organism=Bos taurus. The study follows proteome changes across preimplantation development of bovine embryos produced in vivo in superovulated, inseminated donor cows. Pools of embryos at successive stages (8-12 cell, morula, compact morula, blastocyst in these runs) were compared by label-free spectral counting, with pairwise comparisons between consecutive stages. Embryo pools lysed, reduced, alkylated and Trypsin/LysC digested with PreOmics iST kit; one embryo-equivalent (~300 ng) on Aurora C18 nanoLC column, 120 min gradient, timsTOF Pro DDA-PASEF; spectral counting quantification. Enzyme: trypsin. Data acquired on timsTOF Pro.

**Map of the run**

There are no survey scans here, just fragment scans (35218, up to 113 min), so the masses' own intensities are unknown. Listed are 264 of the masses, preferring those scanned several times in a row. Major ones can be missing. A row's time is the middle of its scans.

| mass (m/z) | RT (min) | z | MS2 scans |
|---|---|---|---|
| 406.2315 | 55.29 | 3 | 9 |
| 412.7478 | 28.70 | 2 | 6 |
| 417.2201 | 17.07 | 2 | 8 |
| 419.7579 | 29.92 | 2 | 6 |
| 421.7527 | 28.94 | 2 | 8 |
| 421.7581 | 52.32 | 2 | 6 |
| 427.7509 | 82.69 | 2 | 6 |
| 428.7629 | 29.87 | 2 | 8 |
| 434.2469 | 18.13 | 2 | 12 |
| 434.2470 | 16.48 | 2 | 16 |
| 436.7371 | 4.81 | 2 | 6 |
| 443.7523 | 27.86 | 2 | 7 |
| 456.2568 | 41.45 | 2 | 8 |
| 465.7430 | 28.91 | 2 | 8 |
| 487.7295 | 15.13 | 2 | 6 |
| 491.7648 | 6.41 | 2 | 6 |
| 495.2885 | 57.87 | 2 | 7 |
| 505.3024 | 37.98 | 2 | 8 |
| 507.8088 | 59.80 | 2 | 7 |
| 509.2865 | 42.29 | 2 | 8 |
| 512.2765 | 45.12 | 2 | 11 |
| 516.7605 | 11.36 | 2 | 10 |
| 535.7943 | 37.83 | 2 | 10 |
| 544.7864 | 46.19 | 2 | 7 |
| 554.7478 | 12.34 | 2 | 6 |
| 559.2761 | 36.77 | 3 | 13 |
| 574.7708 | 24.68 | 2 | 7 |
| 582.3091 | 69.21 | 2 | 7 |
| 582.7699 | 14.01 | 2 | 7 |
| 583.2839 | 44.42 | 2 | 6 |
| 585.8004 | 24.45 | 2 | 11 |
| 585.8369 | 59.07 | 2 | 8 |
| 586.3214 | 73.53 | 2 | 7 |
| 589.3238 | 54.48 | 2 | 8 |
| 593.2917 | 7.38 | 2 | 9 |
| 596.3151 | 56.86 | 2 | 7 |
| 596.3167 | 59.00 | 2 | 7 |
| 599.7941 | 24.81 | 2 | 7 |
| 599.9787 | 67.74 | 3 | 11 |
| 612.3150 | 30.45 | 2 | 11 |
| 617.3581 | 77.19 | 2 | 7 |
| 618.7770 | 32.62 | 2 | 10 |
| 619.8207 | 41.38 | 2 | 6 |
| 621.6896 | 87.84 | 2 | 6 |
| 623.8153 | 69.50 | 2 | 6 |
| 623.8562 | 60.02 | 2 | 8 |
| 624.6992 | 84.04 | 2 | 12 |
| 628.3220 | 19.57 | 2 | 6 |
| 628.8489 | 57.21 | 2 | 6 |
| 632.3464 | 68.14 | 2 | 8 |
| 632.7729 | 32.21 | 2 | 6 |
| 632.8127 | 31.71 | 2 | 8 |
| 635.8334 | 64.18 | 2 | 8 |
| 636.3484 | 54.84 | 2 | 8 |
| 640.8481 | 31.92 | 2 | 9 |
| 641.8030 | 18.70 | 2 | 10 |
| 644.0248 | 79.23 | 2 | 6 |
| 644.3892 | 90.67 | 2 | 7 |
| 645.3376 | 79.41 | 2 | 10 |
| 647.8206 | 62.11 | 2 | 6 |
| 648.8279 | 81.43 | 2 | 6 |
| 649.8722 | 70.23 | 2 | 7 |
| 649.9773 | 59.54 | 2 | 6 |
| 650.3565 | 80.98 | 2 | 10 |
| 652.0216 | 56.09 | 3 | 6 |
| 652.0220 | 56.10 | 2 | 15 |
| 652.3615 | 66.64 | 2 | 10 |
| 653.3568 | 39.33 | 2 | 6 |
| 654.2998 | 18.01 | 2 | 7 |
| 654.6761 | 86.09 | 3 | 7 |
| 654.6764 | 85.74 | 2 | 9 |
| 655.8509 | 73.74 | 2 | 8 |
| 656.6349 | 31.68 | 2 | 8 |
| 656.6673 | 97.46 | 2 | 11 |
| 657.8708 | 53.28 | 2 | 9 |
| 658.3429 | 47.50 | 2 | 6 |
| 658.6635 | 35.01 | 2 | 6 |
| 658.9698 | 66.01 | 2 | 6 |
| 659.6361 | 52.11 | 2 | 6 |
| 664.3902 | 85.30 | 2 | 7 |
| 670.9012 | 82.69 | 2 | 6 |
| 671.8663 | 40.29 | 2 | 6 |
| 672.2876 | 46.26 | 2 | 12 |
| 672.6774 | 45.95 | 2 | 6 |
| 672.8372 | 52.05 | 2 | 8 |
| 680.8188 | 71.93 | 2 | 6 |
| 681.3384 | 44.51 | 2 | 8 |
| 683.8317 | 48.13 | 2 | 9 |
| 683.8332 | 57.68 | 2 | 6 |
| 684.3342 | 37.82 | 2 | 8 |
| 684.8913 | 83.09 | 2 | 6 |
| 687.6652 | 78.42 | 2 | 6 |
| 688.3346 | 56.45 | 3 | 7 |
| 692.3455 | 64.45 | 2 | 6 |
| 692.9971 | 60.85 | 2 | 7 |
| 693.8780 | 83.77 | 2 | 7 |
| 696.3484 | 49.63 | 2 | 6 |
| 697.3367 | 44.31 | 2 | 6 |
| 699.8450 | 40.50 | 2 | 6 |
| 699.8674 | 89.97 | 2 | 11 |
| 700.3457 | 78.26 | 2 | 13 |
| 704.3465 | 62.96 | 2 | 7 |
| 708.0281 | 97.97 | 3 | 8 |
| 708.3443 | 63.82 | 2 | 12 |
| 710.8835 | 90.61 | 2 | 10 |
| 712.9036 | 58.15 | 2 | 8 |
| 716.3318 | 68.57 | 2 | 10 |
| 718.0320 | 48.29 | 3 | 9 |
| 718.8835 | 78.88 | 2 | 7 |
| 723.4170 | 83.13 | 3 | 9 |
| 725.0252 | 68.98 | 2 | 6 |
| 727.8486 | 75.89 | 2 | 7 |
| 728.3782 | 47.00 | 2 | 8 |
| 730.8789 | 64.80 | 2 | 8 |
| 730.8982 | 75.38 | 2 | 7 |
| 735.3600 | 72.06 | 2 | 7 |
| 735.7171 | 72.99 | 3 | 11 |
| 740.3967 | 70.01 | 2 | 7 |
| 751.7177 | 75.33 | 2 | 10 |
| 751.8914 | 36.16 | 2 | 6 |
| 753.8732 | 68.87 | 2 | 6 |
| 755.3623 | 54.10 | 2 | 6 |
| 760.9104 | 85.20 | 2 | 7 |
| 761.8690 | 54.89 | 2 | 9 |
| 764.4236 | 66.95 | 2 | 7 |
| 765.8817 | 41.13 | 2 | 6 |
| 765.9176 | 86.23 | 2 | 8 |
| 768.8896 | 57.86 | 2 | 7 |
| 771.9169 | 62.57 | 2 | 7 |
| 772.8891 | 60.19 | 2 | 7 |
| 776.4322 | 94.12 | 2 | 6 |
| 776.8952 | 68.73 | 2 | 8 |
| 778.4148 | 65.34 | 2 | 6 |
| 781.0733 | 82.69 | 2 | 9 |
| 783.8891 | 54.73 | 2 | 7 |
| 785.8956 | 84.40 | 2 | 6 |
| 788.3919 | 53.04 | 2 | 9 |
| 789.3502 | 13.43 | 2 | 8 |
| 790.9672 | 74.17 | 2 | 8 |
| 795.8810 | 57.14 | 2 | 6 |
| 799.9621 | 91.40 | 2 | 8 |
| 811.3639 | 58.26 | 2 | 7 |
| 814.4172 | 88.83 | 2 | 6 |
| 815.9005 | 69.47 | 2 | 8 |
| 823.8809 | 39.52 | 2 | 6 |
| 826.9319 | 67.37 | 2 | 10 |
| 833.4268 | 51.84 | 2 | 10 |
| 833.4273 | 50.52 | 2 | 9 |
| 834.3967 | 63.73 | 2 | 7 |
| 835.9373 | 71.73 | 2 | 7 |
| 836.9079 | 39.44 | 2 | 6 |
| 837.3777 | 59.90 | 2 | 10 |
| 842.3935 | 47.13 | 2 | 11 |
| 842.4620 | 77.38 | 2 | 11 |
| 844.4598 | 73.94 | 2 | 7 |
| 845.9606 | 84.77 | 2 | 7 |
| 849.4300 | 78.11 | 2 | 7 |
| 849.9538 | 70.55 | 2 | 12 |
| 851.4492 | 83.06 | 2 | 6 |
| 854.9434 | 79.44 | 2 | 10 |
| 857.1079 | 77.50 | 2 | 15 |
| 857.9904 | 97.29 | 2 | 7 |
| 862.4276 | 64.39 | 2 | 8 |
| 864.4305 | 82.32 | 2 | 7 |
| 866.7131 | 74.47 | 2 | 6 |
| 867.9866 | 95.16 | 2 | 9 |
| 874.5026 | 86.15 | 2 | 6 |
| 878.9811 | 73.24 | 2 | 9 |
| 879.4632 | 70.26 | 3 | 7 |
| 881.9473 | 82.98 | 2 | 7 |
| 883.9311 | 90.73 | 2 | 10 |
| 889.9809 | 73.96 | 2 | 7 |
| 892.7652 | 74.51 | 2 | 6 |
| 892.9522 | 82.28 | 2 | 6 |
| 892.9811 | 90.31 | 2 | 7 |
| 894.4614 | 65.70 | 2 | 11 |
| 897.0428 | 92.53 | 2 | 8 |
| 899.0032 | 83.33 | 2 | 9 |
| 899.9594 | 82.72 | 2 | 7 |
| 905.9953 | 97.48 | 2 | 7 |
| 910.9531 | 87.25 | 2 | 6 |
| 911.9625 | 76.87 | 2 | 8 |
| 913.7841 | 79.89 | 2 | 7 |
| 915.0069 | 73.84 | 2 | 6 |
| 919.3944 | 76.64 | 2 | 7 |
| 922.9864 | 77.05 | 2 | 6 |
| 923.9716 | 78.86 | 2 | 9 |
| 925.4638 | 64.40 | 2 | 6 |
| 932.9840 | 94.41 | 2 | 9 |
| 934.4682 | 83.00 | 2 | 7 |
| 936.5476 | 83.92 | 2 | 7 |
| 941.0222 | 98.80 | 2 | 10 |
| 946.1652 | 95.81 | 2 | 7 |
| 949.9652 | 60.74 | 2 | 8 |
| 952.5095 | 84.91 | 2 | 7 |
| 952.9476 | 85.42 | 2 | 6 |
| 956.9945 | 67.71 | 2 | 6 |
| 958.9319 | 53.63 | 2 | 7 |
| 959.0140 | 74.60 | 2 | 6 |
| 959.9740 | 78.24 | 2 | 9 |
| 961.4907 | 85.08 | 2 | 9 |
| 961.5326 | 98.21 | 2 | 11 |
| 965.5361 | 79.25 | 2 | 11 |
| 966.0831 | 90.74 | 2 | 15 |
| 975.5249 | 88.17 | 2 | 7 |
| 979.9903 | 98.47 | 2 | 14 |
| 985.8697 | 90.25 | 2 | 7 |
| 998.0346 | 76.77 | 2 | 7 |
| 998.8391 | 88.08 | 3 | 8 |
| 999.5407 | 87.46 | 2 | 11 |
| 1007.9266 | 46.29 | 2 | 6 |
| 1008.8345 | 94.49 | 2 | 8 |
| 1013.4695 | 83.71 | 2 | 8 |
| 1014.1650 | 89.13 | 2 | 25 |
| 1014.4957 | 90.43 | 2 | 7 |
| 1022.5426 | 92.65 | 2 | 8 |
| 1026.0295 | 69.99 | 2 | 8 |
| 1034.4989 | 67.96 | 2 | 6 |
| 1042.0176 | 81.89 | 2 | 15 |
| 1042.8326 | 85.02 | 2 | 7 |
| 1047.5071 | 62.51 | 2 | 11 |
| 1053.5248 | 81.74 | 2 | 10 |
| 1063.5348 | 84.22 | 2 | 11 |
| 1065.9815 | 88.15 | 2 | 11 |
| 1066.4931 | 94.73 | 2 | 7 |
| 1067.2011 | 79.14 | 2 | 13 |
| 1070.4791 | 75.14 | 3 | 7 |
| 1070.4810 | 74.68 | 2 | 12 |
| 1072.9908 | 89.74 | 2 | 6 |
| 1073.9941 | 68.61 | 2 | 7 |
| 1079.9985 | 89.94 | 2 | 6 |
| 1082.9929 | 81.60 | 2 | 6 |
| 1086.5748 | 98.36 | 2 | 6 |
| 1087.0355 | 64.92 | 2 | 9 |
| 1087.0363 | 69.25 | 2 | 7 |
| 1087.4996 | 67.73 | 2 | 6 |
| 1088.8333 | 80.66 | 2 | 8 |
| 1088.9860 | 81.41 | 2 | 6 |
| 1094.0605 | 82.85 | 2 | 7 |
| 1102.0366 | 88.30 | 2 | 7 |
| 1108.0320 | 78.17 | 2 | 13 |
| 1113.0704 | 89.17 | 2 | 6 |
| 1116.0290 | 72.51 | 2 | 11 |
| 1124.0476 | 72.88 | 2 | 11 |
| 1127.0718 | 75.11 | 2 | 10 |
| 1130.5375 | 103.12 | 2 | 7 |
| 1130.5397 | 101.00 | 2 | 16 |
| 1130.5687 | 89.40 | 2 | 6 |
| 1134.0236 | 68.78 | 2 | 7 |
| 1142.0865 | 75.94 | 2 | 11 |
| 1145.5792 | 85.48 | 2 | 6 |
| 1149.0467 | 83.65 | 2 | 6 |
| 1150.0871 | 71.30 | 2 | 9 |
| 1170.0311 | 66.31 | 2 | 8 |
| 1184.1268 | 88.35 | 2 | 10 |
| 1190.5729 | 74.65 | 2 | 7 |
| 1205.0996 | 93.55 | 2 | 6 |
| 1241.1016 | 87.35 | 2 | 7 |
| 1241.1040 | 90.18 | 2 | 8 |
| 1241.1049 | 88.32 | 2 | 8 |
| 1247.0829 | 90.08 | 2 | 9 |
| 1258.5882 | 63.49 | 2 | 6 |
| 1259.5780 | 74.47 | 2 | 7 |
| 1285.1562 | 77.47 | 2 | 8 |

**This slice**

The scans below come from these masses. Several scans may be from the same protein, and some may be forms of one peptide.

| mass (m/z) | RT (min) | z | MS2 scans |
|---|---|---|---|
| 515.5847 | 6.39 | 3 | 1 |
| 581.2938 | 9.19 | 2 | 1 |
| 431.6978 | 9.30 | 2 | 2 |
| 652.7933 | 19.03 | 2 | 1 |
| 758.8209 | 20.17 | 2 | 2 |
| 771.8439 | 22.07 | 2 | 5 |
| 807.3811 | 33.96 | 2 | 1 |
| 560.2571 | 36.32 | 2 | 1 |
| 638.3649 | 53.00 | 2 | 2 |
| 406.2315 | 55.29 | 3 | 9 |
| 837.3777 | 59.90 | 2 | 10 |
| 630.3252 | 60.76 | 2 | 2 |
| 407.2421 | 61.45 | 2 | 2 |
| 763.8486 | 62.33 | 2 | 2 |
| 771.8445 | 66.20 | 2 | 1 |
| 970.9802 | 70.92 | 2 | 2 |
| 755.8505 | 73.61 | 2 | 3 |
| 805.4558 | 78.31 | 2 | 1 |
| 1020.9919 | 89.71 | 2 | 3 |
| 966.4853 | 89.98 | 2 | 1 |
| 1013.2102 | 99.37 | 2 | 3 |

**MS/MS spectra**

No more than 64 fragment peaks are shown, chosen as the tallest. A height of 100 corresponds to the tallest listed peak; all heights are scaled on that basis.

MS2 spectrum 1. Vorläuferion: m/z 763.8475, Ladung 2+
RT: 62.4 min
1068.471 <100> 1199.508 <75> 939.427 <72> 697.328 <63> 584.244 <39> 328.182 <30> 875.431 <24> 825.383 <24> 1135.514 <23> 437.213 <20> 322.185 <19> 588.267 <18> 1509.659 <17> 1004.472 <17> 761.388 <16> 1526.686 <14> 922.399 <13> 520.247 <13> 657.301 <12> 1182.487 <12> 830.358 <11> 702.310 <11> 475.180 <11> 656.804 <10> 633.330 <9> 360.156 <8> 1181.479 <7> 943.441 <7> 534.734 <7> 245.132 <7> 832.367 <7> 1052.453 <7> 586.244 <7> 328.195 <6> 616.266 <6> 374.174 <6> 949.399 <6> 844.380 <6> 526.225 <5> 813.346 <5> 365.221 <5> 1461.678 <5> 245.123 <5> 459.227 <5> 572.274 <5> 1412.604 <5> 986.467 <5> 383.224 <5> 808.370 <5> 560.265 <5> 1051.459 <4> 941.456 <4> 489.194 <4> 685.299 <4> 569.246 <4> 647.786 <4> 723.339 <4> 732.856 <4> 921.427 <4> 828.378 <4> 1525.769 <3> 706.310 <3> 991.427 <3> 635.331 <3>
Sequence: VDIMENQIM(+15.99)DFR
Probability: 99%
Protein: Glutathione S-transferase (GSTM3, Q2KIV8)
Peak assignments: 1068.471 (y8), 1199.508 (y9), 939.427 (y7), 697.328 (y5), 584.244 (y4), 328.182 (b3), 875.431 (y7-64), 825.383 (y6), 1135.514 (y9-64), 437.213 (y3), 322.185 (y2), 588.267 (b5), 1004.472 (y8-64), 761.388 (y6-64), 1526.686 (p), 922.399 (y7-17), 520.247 (y4-64), 657.301 (y10^2 13C), 1182.487 (y9-17), 830.358 (b7), 702.310 (b6), 656.804 (y10^2), 633.330 (y5-64), 360.156 (int. DIM), 1181.479 (y9-18), 943.441 (b8), 534.734 (y8^2), 245.132 (int. IM), 374.174 (int. IME), 526.225 (y8-17^2), 813.346 (b7-17), 459.227 (b4), 808.370 (y6-17), 1051.459 (y8-17), 489.194 (int. DIME), 647.786 (y10-18^2), 921.427 (y7-18)

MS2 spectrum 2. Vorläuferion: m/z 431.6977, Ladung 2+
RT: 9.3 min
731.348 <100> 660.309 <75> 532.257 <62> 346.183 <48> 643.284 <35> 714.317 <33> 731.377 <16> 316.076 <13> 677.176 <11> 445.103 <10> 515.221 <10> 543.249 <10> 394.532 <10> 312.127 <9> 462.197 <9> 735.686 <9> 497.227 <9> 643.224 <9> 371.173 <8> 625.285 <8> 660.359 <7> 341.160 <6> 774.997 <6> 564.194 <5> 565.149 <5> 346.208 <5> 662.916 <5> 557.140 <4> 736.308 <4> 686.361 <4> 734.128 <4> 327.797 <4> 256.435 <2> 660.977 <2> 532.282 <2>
Sequence: MAQWGNR
Probability: 98%
Protein: Glutathione S-transferase (GSTM3, Q2KIV8)
Peak assignments: 731.348 (y6), 660.309 (y5), 532.257 (y4), 346.183 (y3), 643.284 (y5-17)

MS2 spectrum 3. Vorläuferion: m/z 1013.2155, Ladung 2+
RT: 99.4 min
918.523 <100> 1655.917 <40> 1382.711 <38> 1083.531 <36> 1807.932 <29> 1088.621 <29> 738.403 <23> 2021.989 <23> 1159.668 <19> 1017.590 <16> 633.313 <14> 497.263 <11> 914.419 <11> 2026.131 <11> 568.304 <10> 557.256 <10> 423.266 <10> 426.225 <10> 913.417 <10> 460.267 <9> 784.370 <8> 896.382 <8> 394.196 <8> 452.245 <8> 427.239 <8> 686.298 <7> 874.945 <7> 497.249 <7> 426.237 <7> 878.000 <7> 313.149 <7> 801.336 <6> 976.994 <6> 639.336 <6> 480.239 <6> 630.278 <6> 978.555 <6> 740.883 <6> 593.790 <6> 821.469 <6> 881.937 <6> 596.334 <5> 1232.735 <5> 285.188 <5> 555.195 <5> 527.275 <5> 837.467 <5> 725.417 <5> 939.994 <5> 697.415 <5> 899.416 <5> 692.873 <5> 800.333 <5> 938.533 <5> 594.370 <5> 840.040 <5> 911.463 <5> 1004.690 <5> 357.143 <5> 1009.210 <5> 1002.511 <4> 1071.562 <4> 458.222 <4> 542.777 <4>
Sequence: no confident match

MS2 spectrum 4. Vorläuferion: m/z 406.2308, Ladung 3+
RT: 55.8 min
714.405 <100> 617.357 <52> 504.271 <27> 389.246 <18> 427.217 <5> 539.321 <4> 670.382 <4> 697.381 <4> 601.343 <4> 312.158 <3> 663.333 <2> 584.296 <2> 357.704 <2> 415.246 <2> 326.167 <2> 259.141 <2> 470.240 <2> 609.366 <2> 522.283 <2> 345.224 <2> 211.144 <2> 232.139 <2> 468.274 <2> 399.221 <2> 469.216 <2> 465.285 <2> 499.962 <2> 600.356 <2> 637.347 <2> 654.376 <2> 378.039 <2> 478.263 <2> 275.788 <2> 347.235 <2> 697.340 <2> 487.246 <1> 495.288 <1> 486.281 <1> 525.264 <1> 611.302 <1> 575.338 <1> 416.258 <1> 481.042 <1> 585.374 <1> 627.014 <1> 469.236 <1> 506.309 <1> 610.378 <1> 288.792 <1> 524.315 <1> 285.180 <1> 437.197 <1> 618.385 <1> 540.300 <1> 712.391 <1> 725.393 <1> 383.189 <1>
Sequence: LELFPVELEK
Probability: 30%
Competing matches: none of these, probability 70%
Protein: Protein phosphatase 1 regulatory subunit 9B (PPP1R9B, A0A3Q1M3I7), if the peptide is right
Peak assignments: 714.405 (y6), 617.357 (y5), 389.246 (y3), 697.381 (y6-17), 357.704 (y6^2)

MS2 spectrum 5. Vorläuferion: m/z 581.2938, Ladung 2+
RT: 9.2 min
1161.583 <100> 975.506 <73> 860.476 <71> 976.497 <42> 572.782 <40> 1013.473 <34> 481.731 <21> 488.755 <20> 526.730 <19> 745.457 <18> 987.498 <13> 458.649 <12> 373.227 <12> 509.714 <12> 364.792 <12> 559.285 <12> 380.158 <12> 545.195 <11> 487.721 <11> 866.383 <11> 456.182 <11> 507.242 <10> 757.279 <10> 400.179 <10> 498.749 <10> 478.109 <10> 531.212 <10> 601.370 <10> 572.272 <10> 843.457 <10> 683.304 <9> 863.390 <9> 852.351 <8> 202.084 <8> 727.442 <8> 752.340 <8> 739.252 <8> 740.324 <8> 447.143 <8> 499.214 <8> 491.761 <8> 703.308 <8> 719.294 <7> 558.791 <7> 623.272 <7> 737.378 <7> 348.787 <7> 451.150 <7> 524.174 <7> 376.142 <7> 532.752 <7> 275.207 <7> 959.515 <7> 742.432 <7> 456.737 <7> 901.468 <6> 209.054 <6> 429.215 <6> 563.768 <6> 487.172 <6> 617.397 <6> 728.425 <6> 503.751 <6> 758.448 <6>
Sequence: WDDQQTIKK
Probability: 99%
Protein: Poly [ADP-ribose] polymerase 1 (PARP1, P18493)
Peak assignments: 1161.583 (p), 975.506 (y8), 860.476 (y7), 572.782 (p-17^2), 745.457 (y6), 373.227 (y6^2), 545.195 (b4), 757.279 (b6-17), 843.457 (y7-17), 727.442 (y6-18), 275.207 (y2), 617.397 (y5), 728.425 (y6-17)

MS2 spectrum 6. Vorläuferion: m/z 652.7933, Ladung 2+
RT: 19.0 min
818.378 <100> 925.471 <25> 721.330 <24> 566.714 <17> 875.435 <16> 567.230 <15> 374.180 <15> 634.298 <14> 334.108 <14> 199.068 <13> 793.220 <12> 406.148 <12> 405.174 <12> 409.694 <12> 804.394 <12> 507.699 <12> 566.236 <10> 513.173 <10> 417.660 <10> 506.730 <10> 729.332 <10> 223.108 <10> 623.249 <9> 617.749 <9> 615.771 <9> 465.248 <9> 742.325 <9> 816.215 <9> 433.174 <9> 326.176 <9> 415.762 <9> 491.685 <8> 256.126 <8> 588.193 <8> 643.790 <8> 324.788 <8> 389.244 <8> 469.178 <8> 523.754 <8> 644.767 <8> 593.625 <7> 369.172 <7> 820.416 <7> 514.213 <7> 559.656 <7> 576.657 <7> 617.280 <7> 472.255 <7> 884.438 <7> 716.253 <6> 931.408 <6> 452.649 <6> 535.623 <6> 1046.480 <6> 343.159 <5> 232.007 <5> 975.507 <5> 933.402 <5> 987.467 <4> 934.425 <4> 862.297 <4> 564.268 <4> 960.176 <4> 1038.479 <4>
Sequence: EEIDPSAEESAK
Probability: 99%
Protein: BMS1 ribosome biogenesis factor (BMS1, E1BPP2)
Peak assignments: 818.378 (y8), 721.330 (y7), 634.298 (y6), 409.694 (y8^2), 566.236 (b5-18), 742.325 (b7), 256.126 (int. PSA), 643.790 (p-18^2), 523.754 (y10^2), 514.213 (int. PSAEE), 617.280 (y6-17), 1046.480 (y10), 933.402 (y9)

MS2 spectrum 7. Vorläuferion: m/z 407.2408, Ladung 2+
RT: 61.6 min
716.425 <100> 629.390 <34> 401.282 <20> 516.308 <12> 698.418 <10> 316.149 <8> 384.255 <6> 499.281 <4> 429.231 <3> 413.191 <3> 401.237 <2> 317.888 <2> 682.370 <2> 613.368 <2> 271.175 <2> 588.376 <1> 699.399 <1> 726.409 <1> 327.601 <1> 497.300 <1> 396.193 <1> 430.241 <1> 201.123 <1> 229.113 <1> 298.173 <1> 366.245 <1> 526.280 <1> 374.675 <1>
Sequence: PSLDLLR
Probability: 99%
Protein: Protein FAM151A (FAM151A, F1N3E9)
Peak assignments: 716.425 (y6), 629.390 (y5), 401.282 (y3), 516.308 (y4), 698.418 (y6-18), 316.149 (int. SLD), 384.255 (y3-17), 499.281 (y4-17), 429.231 (int. SLDL), 271.175 (y2-17), 699.399 (y6-17), 201.123 (int. SL), 298.173 (b3), 526.280 (b5)

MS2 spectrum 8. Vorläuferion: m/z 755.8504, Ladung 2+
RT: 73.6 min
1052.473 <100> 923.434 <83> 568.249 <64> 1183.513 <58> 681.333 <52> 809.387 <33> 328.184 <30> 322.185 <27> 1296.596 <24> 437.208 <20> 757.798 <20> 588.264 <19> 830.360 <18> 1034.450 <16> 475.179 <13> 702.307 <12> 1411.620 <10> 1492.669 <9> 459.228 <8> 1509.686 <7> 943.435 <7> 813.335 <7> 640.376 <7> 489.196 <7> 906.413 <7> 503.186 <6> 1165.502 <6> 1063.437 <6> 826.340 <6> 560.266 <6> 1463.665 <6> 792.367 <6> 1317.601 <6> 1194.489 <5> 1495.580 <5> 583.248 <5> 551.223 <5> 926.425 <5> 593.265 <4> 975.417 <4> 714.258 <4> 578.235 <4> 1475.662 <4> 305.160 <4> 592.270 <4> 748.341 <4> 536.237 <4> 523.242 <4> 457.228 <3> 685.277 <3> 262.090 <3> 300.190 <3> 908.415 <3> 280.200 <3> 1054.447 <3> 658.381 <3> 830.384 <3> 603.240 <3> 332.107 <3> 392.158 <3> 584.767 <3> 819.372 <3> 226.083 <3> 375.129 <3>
Against scan 1, this peptide measures about 15.99 Da lighter. Recurring here: that scan's b3, b4, b5, b6, b7, y2 and y3. Moved by the same mass: that scan's y4 to 568.249, y5 to 681.333, y6 to 809.387, y7 to 923.434, y8 to 1052.473.
Sequence: VDIMENQIMDFR
Probability: 99%
Protein: Glutathione S-transferase (GSTM3, Q2KIV8)
Peak assignments: 1052.473 (y8), 923.434 (y7), 568.249 (y4), 1183.513 (y9), 681.333 (y5), 809.387 (y6), 328.184 (b3), 322.185 (y2), 1296.596 (y10), 437.208 (y3), 588.264 (b5), 830.360 (b7), 702.307 (b6), 1411.620 (y11), 459.228 (b4), 813.335 (b7-17), 489.196 (int. DIME), 906.413 (y7-17), 503.186 (int. MENQ), 1165.502 (y9-18), 560.266 (a5), 792.367 (y6-17), 551.223 (y4-17), 926.425 (b8-17), 305.160 (y2-17), 685.277 (b6-17), 300.190 (a3), 375.129 (int. MEN)

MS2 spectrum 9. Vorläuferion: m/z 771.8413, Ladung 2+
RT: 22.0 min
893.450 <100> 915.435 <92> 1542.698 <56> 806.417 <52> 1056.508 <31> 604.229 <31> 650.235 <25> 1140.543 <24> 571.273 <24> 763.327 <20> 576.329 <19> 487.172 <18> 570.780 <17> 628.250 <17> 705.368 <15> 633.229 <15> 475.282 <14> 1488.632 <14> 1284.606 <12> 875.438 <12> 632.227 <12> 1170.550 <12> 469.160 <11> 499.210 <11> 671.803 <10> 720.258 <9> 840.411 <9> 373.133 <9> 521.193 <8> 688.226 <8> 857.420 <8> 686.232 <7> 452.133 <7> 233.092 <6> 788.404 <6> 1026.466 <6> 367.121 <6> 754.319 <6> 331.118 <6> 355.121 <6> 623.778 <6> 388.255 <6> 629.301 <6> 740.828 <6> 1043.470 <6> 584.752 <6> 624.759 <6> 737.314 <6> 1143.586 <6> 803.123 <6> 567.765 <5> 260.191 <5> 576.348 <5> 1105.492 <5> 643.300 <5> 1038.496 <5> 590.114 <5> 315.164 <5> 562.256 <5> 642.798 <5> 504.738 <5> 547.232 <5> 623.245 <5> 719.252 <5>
Sequence: EENNYSTETSGALK
Probability: 99%
Protein: BMS1 ribosome biogenesis factor (BMS1, E1BPP2)
Peak assignments: 893.450 (y9), 806.417 (y8), 1056.508 (y10), 650.235 (b5), 763.327 (p-17^2), 576.329 (y6), 487.172 (b4), 705.368 (y7), 475.282 (y5), 1284.606 (y12), 875.438 (y9-18), 632.227 (b5-18), 1170.550 (y11), 469.160 (b4-18), 373.133 (b3), 521.193 (int. ENNY), 788.404 (y8-18), 355.121 (b3-18), 388.255 (y4), 260.191 (y2), 643.300 (y12^2 13C), 1038.496 (y10-18), 642.798 (y12^2), 719.252 (b6-18)

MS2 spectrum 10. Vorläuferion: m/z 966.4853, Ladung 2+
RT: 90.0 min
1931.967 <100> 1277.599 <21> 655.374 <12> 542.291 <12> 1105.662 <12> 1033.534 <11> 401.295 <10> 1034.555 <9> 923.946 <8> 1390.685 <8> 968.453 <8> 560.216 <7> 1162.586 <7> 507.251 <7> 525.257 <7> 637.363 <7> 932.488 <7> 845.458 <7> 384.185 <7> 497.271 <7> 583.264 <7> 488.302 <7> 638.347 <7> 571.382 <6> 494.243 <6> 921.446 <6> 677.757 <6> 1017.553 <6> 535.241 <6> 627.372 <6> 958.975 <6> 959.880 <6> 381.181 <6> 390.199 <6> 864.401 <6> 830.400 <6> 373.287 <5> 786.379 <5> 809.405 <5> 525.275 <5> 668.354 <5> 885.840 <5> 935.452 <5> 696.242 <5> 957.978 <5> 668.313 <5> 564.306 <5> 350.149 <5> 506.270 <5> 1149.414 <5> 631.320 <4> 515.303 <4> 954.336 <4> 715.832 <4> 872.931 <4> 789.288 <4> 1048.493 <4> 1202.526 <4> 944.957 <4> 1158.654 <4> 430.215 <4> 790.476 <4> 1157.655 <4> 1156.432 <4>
Sequence: LGSGNLIDETSDIEDLLK
Probability: 99%
Protein: BMS1 ribosome biogenesis factor (BMS1, E1BPP2)
Peak assignments: 1931.967 (p), 1277.599 (y11), 655.374 (b7), 542.291 (b6), 1033.534 (y9), 1390.685 (y12), 1162.586 (y10), 525.257 (b6-17), 637.363 (b7-18), 932.488 (y8), 845.458 (y7), 488.302 (y4), 638.347 (b7-17), 809.405 (y14^2), 957.978 (p-17^2), 872.931 (y16-17^2), 1202.526 (b12)

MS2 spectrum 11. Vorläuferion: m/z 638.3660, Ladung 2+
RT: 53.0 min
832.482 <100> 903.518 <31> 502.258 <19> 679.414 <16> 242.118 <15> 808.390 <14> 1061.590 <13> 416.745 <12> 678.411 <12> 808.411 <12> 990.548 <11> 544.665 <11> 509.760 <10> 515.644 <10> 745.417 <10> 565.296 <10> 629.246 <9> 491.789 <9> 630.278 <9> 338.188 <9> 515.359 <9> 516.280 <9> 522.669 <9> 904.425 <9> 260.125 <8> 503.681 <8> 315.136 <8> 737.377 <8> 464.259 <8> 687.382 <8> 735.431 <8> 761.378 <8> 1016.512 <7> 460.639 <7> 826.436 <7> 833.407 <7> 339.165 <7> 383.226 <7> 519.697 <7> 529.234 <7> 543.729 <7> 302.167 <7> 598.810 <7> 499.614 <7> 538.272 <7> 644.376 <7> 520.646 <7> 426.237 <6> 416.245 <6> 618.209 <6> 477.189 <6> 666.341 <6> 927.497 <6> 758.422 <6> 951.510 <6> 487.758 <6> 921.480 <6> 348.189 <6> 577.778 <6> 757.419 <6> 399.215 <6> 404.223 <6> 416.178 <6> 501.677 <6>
Sequence: LTASAPGYLAIAK
Probability: 99%
Protein: Carboxypeptidase E (CPE, P04836)
Peak assignments: 832.482 (y8), 903.518 (y9), 502.258 (int. PGYLA), 1061.590 (y11), 416.745 (y8^2), 678.411 (y6), 990.548 (y10), 735.431 (y7), 761.378 (b8), 348.189 (int. YLA)

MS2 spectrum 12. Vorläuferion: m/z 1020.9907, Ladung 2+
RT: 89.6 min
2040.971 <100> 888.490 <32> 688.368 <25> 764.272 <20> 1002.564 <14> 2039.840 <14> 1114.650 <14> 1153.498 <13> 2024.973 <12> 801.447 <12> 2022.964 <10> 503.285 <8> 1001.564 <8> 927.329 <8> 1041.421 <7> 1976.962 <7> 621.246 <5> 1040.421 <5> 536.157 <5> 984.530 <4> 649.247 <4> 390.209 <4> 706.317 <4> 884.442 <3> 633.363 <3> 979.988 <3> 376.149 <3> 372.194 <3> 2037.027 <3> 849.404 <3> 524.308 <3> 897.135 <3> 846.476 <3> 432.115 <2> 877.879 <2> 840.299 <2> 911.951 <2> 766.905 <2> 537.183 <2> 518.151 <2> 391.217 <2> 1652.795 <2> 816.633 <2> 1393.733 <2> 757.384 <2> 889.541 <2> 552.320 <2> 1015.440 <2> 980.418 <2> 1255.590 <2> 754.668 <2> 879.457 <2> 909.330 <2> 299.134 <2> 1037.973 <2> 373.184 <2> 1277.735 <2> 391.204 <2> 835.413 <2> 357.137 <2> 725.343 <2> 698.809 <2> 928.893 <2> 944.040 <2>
Sequence: SDADM(+15.99)LDYLLSLGQISQR
Probability: 99%
Protein: Protein FAM151A (FAM151A, F1N3E9)
Peak assignments: 2040.971 (p), 888.490 (y8), 688.368 (y6), 764.272 (b7), 1114.650 (y10), 1153.498 (b10), 801.447 (y7), 503.285 (y4), 1001.564 (y9), 927.329 (b8), 621.246 (a6), 1040.421 (b9), 536.157 (b5), 984.530 (y9-17), 649.247 (b6), 390.209 (y3), 884.442 (y15^2), 376.149 (int. DM(+15.99)L), 372.194 (y3-18), 518.151 (b5-18), 909.330 (b8-18), 373.184 (y3-17), 1277.735 (y11)

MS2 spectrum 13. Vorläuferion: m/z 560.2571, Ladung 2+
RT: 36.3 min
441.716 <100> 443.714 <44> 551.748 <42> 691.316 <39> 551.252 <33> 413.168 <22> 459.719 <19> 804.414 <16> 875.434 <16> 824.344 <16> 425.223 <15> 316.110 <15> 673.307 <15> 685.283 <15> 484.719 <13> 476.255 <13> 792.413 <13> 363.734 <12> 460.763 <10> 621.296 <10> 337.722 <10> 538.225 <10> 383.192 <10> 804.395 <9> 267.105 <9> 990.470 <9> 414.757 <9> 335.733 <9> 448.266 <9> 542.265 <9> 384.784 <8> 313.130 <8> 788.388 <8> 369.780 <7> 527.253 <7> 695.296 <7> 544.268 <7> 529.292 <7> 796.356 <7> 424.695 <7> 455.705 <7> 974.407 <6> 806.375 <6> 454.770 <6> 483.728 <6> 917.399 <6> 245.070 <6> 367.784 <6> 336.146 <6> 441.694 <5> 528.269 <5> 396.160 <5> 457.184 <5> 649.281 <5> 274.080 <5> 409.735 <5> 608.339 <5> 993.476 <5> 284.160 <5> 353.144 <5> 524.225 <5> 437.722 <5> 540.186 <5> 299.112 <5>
Sequence: EDAIEHFMK
Probability: 99%
Protein: Poly [ADP-ribose] polymerase 1 (PARP1, P18493)
Peak assignments: 551.748 (p-17^2), 691.316 (y5), 551.252 (p-18^2), 804.414 (y6), 875.434 (y7), 824.344 (b7-18), 425.223 (y3), 316.110 (b3), 673.307 (y5-18), 990.470 (y8), 695.296 (b6), 544.268 (y4-18)

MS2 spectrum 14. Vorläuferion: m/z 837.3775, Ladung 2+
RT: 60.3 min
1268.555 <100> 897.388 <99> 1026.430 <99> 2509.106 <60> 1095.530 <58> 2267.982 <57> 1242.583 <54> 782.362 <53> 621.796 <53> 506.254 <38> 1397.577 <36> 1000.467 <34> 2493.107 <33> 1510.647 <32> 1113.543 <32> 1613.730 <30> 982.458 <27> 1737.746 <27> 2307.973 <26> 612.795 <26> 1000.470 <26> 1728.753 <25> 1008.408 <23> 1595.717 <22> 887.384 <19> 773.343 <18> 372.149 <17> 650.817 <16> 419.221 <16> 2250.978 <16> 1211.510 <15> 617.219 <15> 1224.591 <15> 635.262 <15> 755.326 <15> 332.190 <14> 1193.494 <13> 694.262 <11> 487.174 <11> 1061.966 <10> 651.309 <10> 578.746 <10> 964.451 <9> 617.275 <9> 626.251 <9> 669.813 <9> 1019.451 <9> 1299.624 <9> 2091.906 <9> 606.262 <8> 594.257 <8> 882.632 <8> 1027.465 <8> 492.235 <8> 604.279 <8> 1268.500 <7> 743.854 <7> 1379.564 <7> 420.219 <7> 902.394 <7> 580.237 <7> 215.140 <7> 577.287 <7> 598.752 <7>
Sequence: unassigned
Some peaks fit a peptide that may have been co-isolated: EIETYHNLLEGGQEDFESSGAGK/3 at m/z 837.38, with 332.190 (y4), 419.221 (y5), 506.254 (y6), 773.343 (b6), 887.384 (b7), 1000.470 (b8), 1211.510 (y12), 1299.624 (b11), 1397.577 (y14), 2091.906 (b18)

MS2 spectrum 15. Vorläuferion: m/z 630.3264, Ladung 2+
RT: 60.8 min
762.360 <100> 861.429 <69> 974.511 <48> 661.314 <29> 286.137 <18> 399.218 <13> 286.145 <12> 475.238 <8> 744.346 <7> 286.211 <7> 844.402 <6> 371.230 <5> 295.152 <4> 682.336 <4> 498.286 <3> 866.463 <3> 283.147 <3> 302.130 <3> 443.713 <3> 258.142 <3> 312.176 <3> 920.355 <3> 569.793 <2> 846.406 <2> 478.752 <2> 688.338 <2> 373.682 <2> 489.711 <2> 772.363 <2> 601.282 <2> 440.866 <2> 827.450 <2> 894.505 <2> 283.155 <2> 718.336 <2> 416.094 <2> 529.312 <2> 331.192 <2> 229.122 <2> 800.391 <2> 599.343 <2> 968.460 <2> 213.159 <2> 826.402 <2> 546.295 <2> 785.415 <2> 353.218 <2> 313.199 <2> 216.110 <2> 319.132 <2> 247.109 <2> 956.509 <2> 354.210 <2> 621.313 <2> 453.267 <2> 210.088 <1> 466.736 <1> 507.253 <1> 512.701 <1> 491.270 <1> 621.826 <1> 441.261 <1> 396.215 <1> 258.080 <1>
Sequence: DGLLVTWYHR
Probability: 99%
Protein: Protein FAM151A (FAM151A, F1N3E9)
Peak assignments: 762.360 (y5), 861.429 (y6), 974.511 (y7), 661.314 (y4), 286.137 (b3), 399.218 (b4), 475.238 (y3), 744.346 (y5-18), 844.402 (y6-17), 295.152 (y2-17), 498.286 (b5), 258.142 (a3), 312.176 (y2), 478.752 (y7-18^2), 213.159 (int. LV), 785.415 (b7), 956.509 (y7-18), 621.313 (p-18^2)

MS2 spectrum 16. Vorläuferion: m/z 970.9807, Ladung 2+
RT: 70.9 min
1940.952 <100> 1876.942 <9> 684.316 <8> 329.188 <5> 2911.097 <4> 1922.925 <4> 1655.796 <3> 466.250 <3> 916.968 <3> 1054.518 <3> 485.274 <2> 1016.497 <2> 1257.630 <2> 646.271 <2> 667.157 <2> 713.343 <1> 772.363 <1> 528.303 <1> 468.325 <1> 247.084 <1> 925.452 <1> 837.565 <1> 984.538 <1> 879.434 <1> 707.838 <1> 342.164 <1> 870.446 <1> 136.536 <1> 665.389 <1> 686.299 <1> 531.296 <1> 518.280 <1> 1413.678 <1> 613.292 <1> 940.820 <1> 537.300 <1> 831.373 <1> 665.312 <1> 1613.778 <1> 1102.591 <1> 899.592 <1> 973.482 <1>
Sequence: ALTLESC(+57.02)LQQLAM(+15.99)HPGR
Probability: 90%
Protein: Protein FAM151A (FAM151A, F1N3E9)
Peak assignments: 1940.952 (p), 684.316 (y6), 329.188 (y3), 1655.796 (y14), 466.250 (y4), 1016.497 (b9), 1257.630 (b11), 528.303 (b5), 925.452 (y8), 870.446 (b8-18), 1413.678 (y12), 613.292 (y5)

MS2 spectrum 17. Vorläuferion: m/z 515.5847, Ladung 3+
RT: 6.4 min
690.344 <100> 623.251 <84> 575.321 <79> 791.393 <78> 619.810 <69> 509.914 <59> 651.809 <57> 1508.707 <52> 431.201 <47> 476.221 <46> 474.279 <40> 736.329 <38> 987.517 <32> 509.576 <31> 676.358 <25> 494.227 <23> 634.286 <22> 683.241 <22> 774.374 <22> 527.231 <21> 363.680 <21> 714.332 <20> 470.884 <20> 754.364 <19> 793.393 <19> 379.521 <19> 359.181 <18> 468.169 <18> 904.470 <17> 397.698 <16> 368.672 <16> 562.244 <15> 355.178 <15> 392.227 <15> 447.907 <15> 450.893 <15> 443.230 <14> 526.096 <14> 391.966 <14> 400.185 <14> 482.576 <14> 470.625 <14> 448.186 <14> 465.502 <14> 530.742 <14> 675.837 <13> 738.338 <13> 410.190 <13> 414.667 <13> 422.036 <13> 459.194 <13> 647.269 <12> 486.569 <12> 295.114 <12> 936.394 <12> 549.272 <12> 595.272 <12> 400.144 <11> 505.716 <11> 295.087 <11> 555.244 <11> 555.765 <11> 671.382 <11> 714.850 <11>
Sequence: ELNHM(+15.99)LTDTGNRK
Probability: 99%
Protein: Protein S100-A16 (S100A16, Q0VCM0)
Peak assignments: 690.344 (y6), 623.251 (b5-18), 575.321 (y5), 791.393 (y7), 619.810 (y11-64^2), 509.914 (p-17^3), 651.809 (y11^2), 476.221 (b4-18), 474.279 (y4), 736.329 (b6-18), 987.517 (y9-64), 509.576 (p-18^3), 494.227 (b4), 774.374 (y7-17), 527.231 (b9-18^2), 754.364 (b6), 904.470 (y8), 368.672 (b6-18^2)

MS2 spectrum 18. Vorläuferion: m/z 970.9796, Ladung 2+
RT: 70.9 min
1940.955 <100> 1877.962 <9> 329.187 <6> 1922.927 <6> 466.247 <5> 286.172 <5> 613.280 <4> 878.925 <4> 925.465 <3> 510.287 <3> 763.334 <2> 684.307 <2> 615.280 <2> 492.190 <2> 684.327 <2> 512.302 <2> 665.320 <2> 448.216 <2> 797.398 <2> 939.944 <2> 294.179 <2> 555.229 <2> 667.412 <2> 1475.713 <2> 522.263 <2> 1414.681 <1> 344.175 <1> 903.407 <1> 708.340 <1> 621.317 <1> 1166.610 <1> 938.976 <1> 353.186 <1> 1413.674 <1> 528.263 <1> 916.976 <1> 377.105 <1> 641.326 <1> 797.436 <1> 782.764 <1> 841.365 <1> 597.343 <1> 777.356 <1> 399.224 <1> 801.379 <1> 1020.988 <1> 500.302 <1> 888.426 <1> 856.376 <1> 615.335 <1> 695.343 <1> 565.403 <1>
The same precursor as scan 16 and at about the same time. The peaks in common include that scan's y3, y4, y5, y6, y8 and y12.
Sequence: ALTLESC(+57.02)LQQLAM(+15.99)HPGR
Probability: 99%
Protein: Protein FAM151A (FAM151A, F1N3E9)
Peak assignments: 1940.955 (p), 329.187 (y3), 466.247 (y4), 286.172 (b3), 613.280 (y5), 878.925 (y15^2), 925.465 (y8), 510.287 (b5-18), 763.334 (y13-17^2), 684.327 (y6), 797.398 (y7), 1475.713 (b13), 1414.681 (y12 13C), 1166.610 (y10), 1413.674 (y12), 615.335 (b6)

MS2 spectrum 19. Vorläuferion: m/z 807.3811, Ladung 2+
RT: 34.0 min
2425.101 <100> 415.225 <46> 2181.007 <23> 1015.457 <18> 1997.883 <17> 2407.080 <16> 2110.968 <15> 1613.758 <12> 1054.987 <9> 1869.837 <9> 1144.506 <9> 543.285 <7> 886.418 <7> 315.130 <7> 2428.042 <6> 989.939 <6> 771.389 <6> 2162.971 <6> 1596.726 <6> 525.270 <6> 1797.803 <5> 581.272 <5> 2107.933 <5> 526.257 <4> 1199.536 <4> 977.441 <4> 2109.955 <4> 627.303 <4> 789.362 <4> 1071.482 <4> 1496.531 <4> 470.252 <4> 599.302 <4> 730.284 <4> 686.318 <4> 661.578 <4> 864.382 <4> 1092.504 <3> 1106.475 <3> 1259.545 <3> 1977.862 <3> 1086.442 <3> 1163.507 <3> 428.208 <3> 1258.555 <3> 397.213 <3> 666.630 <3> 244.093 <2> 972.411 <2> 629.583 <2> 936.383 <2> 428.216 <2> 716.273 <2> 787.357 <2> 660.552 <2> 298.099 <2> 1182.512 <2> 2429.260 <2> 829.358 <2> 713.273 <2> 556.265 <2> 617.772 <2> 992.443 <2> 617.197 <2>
Sequence: EILNEEDEVQPNGK
Probability: 99%
Protein: long-chain-fatty-acid--CoA ligase (ACSL3, F1MEX9)
Peak assignments: 415.225 (y4), 1015.457 (y9), 1613.758 (p), 1144.506 (y10), 543.285 (y5), 886.418 (y8), 771.389 (y7), 526.257 (y5-17), 1199.536 (b10), 1071.482 (b9), 470.252 (b4), 599.302 (b5), 686.318 (y12^2), 1258.555 (y11), 972.411 (b8), 1182.512 (b10-17)

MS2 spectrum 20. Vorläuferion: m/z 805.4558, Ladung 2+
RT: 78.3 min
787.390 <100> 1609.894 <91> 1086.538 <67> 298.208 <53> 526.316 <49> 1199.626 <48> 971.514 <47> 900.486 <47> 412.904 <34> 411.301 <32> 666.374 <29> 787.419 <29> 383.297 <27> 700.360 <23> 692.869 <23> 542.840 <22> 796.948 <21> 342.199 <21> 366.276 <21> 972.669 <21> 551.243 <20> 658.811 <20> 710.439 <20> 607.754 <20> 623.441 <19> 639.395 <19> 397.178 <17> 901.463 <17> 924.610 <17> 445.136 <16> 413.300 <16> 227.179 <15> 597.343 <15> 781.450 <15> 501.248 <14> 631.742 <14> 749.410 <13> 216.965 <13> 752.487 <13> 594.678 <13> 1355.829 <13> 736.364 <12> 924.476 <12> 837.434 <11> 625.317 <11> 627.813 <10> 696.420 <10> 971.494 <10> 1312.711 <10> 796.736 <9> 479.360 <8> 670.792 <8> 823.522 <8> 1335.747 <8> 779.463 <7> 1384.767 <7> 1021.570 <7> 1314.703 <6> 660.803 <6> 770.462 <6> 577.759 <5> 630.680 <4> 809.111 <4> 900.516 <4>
Sequence: ILALLDALSTVHSEK
Probability: 99%
Protein: BMS1 ribosome biogenesis factor (BMS1, E1BPP2)
Peak assignments: 787.390 (y7), 1086.538 (y10), 298.208 (b3), 1199.626 (y11), 971.514 (y9), 900.486 (y8), 411.301 (b4), 700.360 (y6), 796.948 (p-17^2), 342.199 (int. LLD), 710.439 (b7), 227.179 (b2), 1312.711 (y12), 823.522 (b8)

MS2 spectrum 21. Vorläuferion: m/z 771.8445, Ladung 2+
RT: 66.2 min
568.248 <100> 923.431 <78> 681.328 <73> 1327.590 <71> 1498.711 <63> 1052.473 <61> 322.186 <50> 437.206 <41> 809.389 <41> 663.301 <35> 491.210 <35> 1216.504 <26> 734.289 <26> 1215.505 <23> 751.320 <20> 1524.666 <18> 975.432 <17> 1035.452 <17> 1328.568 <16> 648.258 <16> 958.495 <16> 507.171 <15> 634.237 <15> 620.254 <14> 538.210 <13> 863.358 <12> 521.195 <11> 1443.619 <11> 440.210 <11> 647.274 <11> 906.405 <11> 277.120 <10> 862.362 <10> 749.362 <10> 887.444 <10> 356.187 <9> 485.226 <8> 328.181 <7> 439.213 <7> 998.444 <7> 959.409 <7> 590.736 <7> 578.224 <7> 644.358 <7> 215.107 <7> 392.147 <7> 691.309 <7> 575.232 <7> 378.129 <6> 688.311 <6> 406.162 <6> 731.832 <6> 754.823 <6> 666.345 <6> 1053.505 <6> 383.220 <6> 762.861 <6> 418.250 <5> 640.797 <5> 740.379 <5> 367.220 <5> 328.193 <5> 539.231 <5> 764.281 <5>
Against scan 8, the neutral mass is about 31.99 Da heavier. Recurring here: scan 8's b3, y2, y3, y4, y5, y6, y7 and y8. Shifted by that mass: that scan's b4 to 491.210, b5 to 620.254, b6 to 734.289, b7 to 862.362, y9 to 1215.505.
Sequence: VDIM(+31.99)ENQIMDFR
Probability: 90%
Protein: Glutathione S-transferase (GSTM3, Q2KIV8)
Peak assignments: 568.248 (y4), 923.431 (y7), 681.328 (y5), 1052.473 (y8), 322.186 (y2), 437.206 (y3), 809.389 (y6), 491.210 (b4), 1216.504 (y9 13C), 734.289 (b6), 1215.505 (y9), 975.432 (b8), 1035.452 (y8-17), 1328.568 (y10), 620.254 (b5), 1443.619 (y11), 906.405 (y7-17), 277.120 (int. IM(+31.99)), 862.362 (b7), 356.187 (int. NQI), 328.181 (b3), 392.147 (int. DIM(+31.99)), 406.162 (int. IM(+31.99)E)

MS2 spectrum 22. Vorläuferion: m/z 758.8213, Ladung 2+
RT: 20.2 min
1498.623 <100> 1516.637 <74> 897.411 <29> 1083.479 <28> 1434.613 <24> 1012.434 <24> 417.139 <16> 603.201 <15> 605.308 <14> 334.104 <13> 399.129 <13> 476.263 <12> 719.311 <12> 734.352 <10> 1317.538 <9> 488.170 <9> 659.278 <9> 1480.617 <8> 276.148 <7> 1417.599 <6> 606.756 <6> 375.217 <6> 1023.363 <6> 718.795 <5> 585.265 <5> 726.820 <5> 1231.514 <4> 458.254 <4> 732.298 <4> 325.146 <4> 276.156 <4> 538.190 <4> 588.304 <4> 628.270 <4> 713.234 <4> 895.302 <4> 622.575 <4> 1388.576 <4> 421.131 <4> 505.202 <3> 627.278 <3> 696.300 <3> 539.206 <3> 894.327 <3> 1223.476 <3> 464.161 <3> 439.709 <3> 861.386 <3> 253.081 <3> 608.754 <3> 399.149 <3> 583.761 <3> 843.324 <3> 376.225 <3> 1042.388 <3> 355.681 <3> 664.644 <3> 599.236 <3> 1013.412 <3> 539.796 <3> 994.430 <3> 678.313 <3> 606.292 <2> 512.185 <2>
Sequence: QASM(+15.99)ADYEETVEK
Probability: 99%
Protein: Alpha-aminoadipic semialdehyde dehydrogenase (ALDH7A1, Q2KJC9)
Peak assignments: 1516.637 (p), 897.411 (y7), 1083.479 (y9), 1012.434 (y8), 417.139 (b4-17), 603.201 (b6-17), 605.308 (y5), 334.104 (int. M(+15.99)AD), 476.263 (y4), 734.352 (y6), 1317.538 (y11), 488.170 (b5-17), 659.278 (y11^2), 606.756 (y10-18^2), 375.217 (y3), 1023.363 (b9-18), 726.820 (p-64^2), 458.254 (y4-18), 276.156 (y2), 895.302 (b8-17), 1388.576 (y12), 421.131 (int. SM(+15.99)AD), 505.202 (b5), 627.278 (y11-64^2), 894.327 (b8-18), 1223.476 (b11-18), 994.430 (y8-18)

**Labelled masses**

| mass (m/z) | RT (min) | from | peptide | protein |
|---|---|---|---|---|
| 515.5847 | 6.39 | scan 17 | ELNHM(+15.99)LTDTGNRK | S100A16 |
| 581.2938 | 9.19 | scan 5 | WDDQQTIKK | PARP1 |
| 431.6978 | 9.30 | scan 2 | MAQWGNR | GSTM3 |
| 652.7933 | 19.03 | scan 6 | EEIDPSAEESAK | BMS1 |
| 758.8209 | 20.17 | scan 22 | QASM(+15.99)ADYEETVEK | ALDH7A1 |
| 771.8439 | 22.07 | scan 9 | EENNYSTETSGALK | BMS1 |
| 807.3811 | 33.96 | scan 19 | EILNEEDEVQPNGK | ACSL3 |
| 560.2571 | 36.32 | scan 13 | EDAIEHFMK | PARP1 |
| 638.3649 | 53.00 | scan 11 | LTASAPGYLAIAK | CPE |
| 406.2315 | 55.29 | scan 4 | LELFPVELEK (only a guess) | PPP1R9B, if the peptide is right |
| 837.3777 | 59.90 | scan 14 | not assigned | - |
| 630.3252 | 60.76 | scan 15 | DGLLVTWYHR | FAM151A |
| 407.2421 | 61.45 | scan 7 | PSLDLLR | FAM151A |
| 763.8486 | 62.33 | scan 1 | VDIMENQIM(+15.99)DFR | GSTM3 |
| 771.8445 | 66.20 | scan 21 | VDIM(+31.99)ENQIMDFR | GSTM3 |
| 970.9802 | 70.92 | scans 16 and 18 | ALTLESC(+57.02)LQQLAM(+15.99)HPGR | FAM151A |
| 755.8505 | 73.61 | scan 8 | VDIMENQIMDFR | GSTM3 |
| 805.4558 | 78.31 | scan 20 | ILALLDALSTVHSEK | BMS1 |
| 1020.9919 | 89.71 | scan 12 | SDADM(+15.99)LDYLLSLGQISQR | FAM151A |
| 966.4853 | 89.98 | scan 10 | LGSGNLIDETSDIEDLLK | BMS1 |
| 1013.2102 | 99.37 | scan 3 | not assigned | - |

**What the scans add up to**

- Scans 1, 2, 8 and 21: 2 peptides of Glutathione S-transferase (GSTM3, Q2KIV8). These scans cover residues 101-112 and 216-222 of its 225 residues.
- Scans 5 and 13: 2 peptides of Poly [ADP-ribose] polymerase 1 (PARP1, P18493). These scans cover residues 79-87 and 610-618 of its 1016 residues.
- Scans 6, 9, 10 and 20: 4 peptides of BMS1 ribosome biogenesis factor (BMS1, E1BPP2). These scans cover residues 631-648, 655-668, 813-824 and 1209-1223 of its 1284 residues.
- Scans 7, 12, 15, 16 and 18: 4 peptides of Protein FAM151A (FAM151A, F1N3E9). These scans cover residues 49-76, 153-159 and 393-409 of its 586 residues.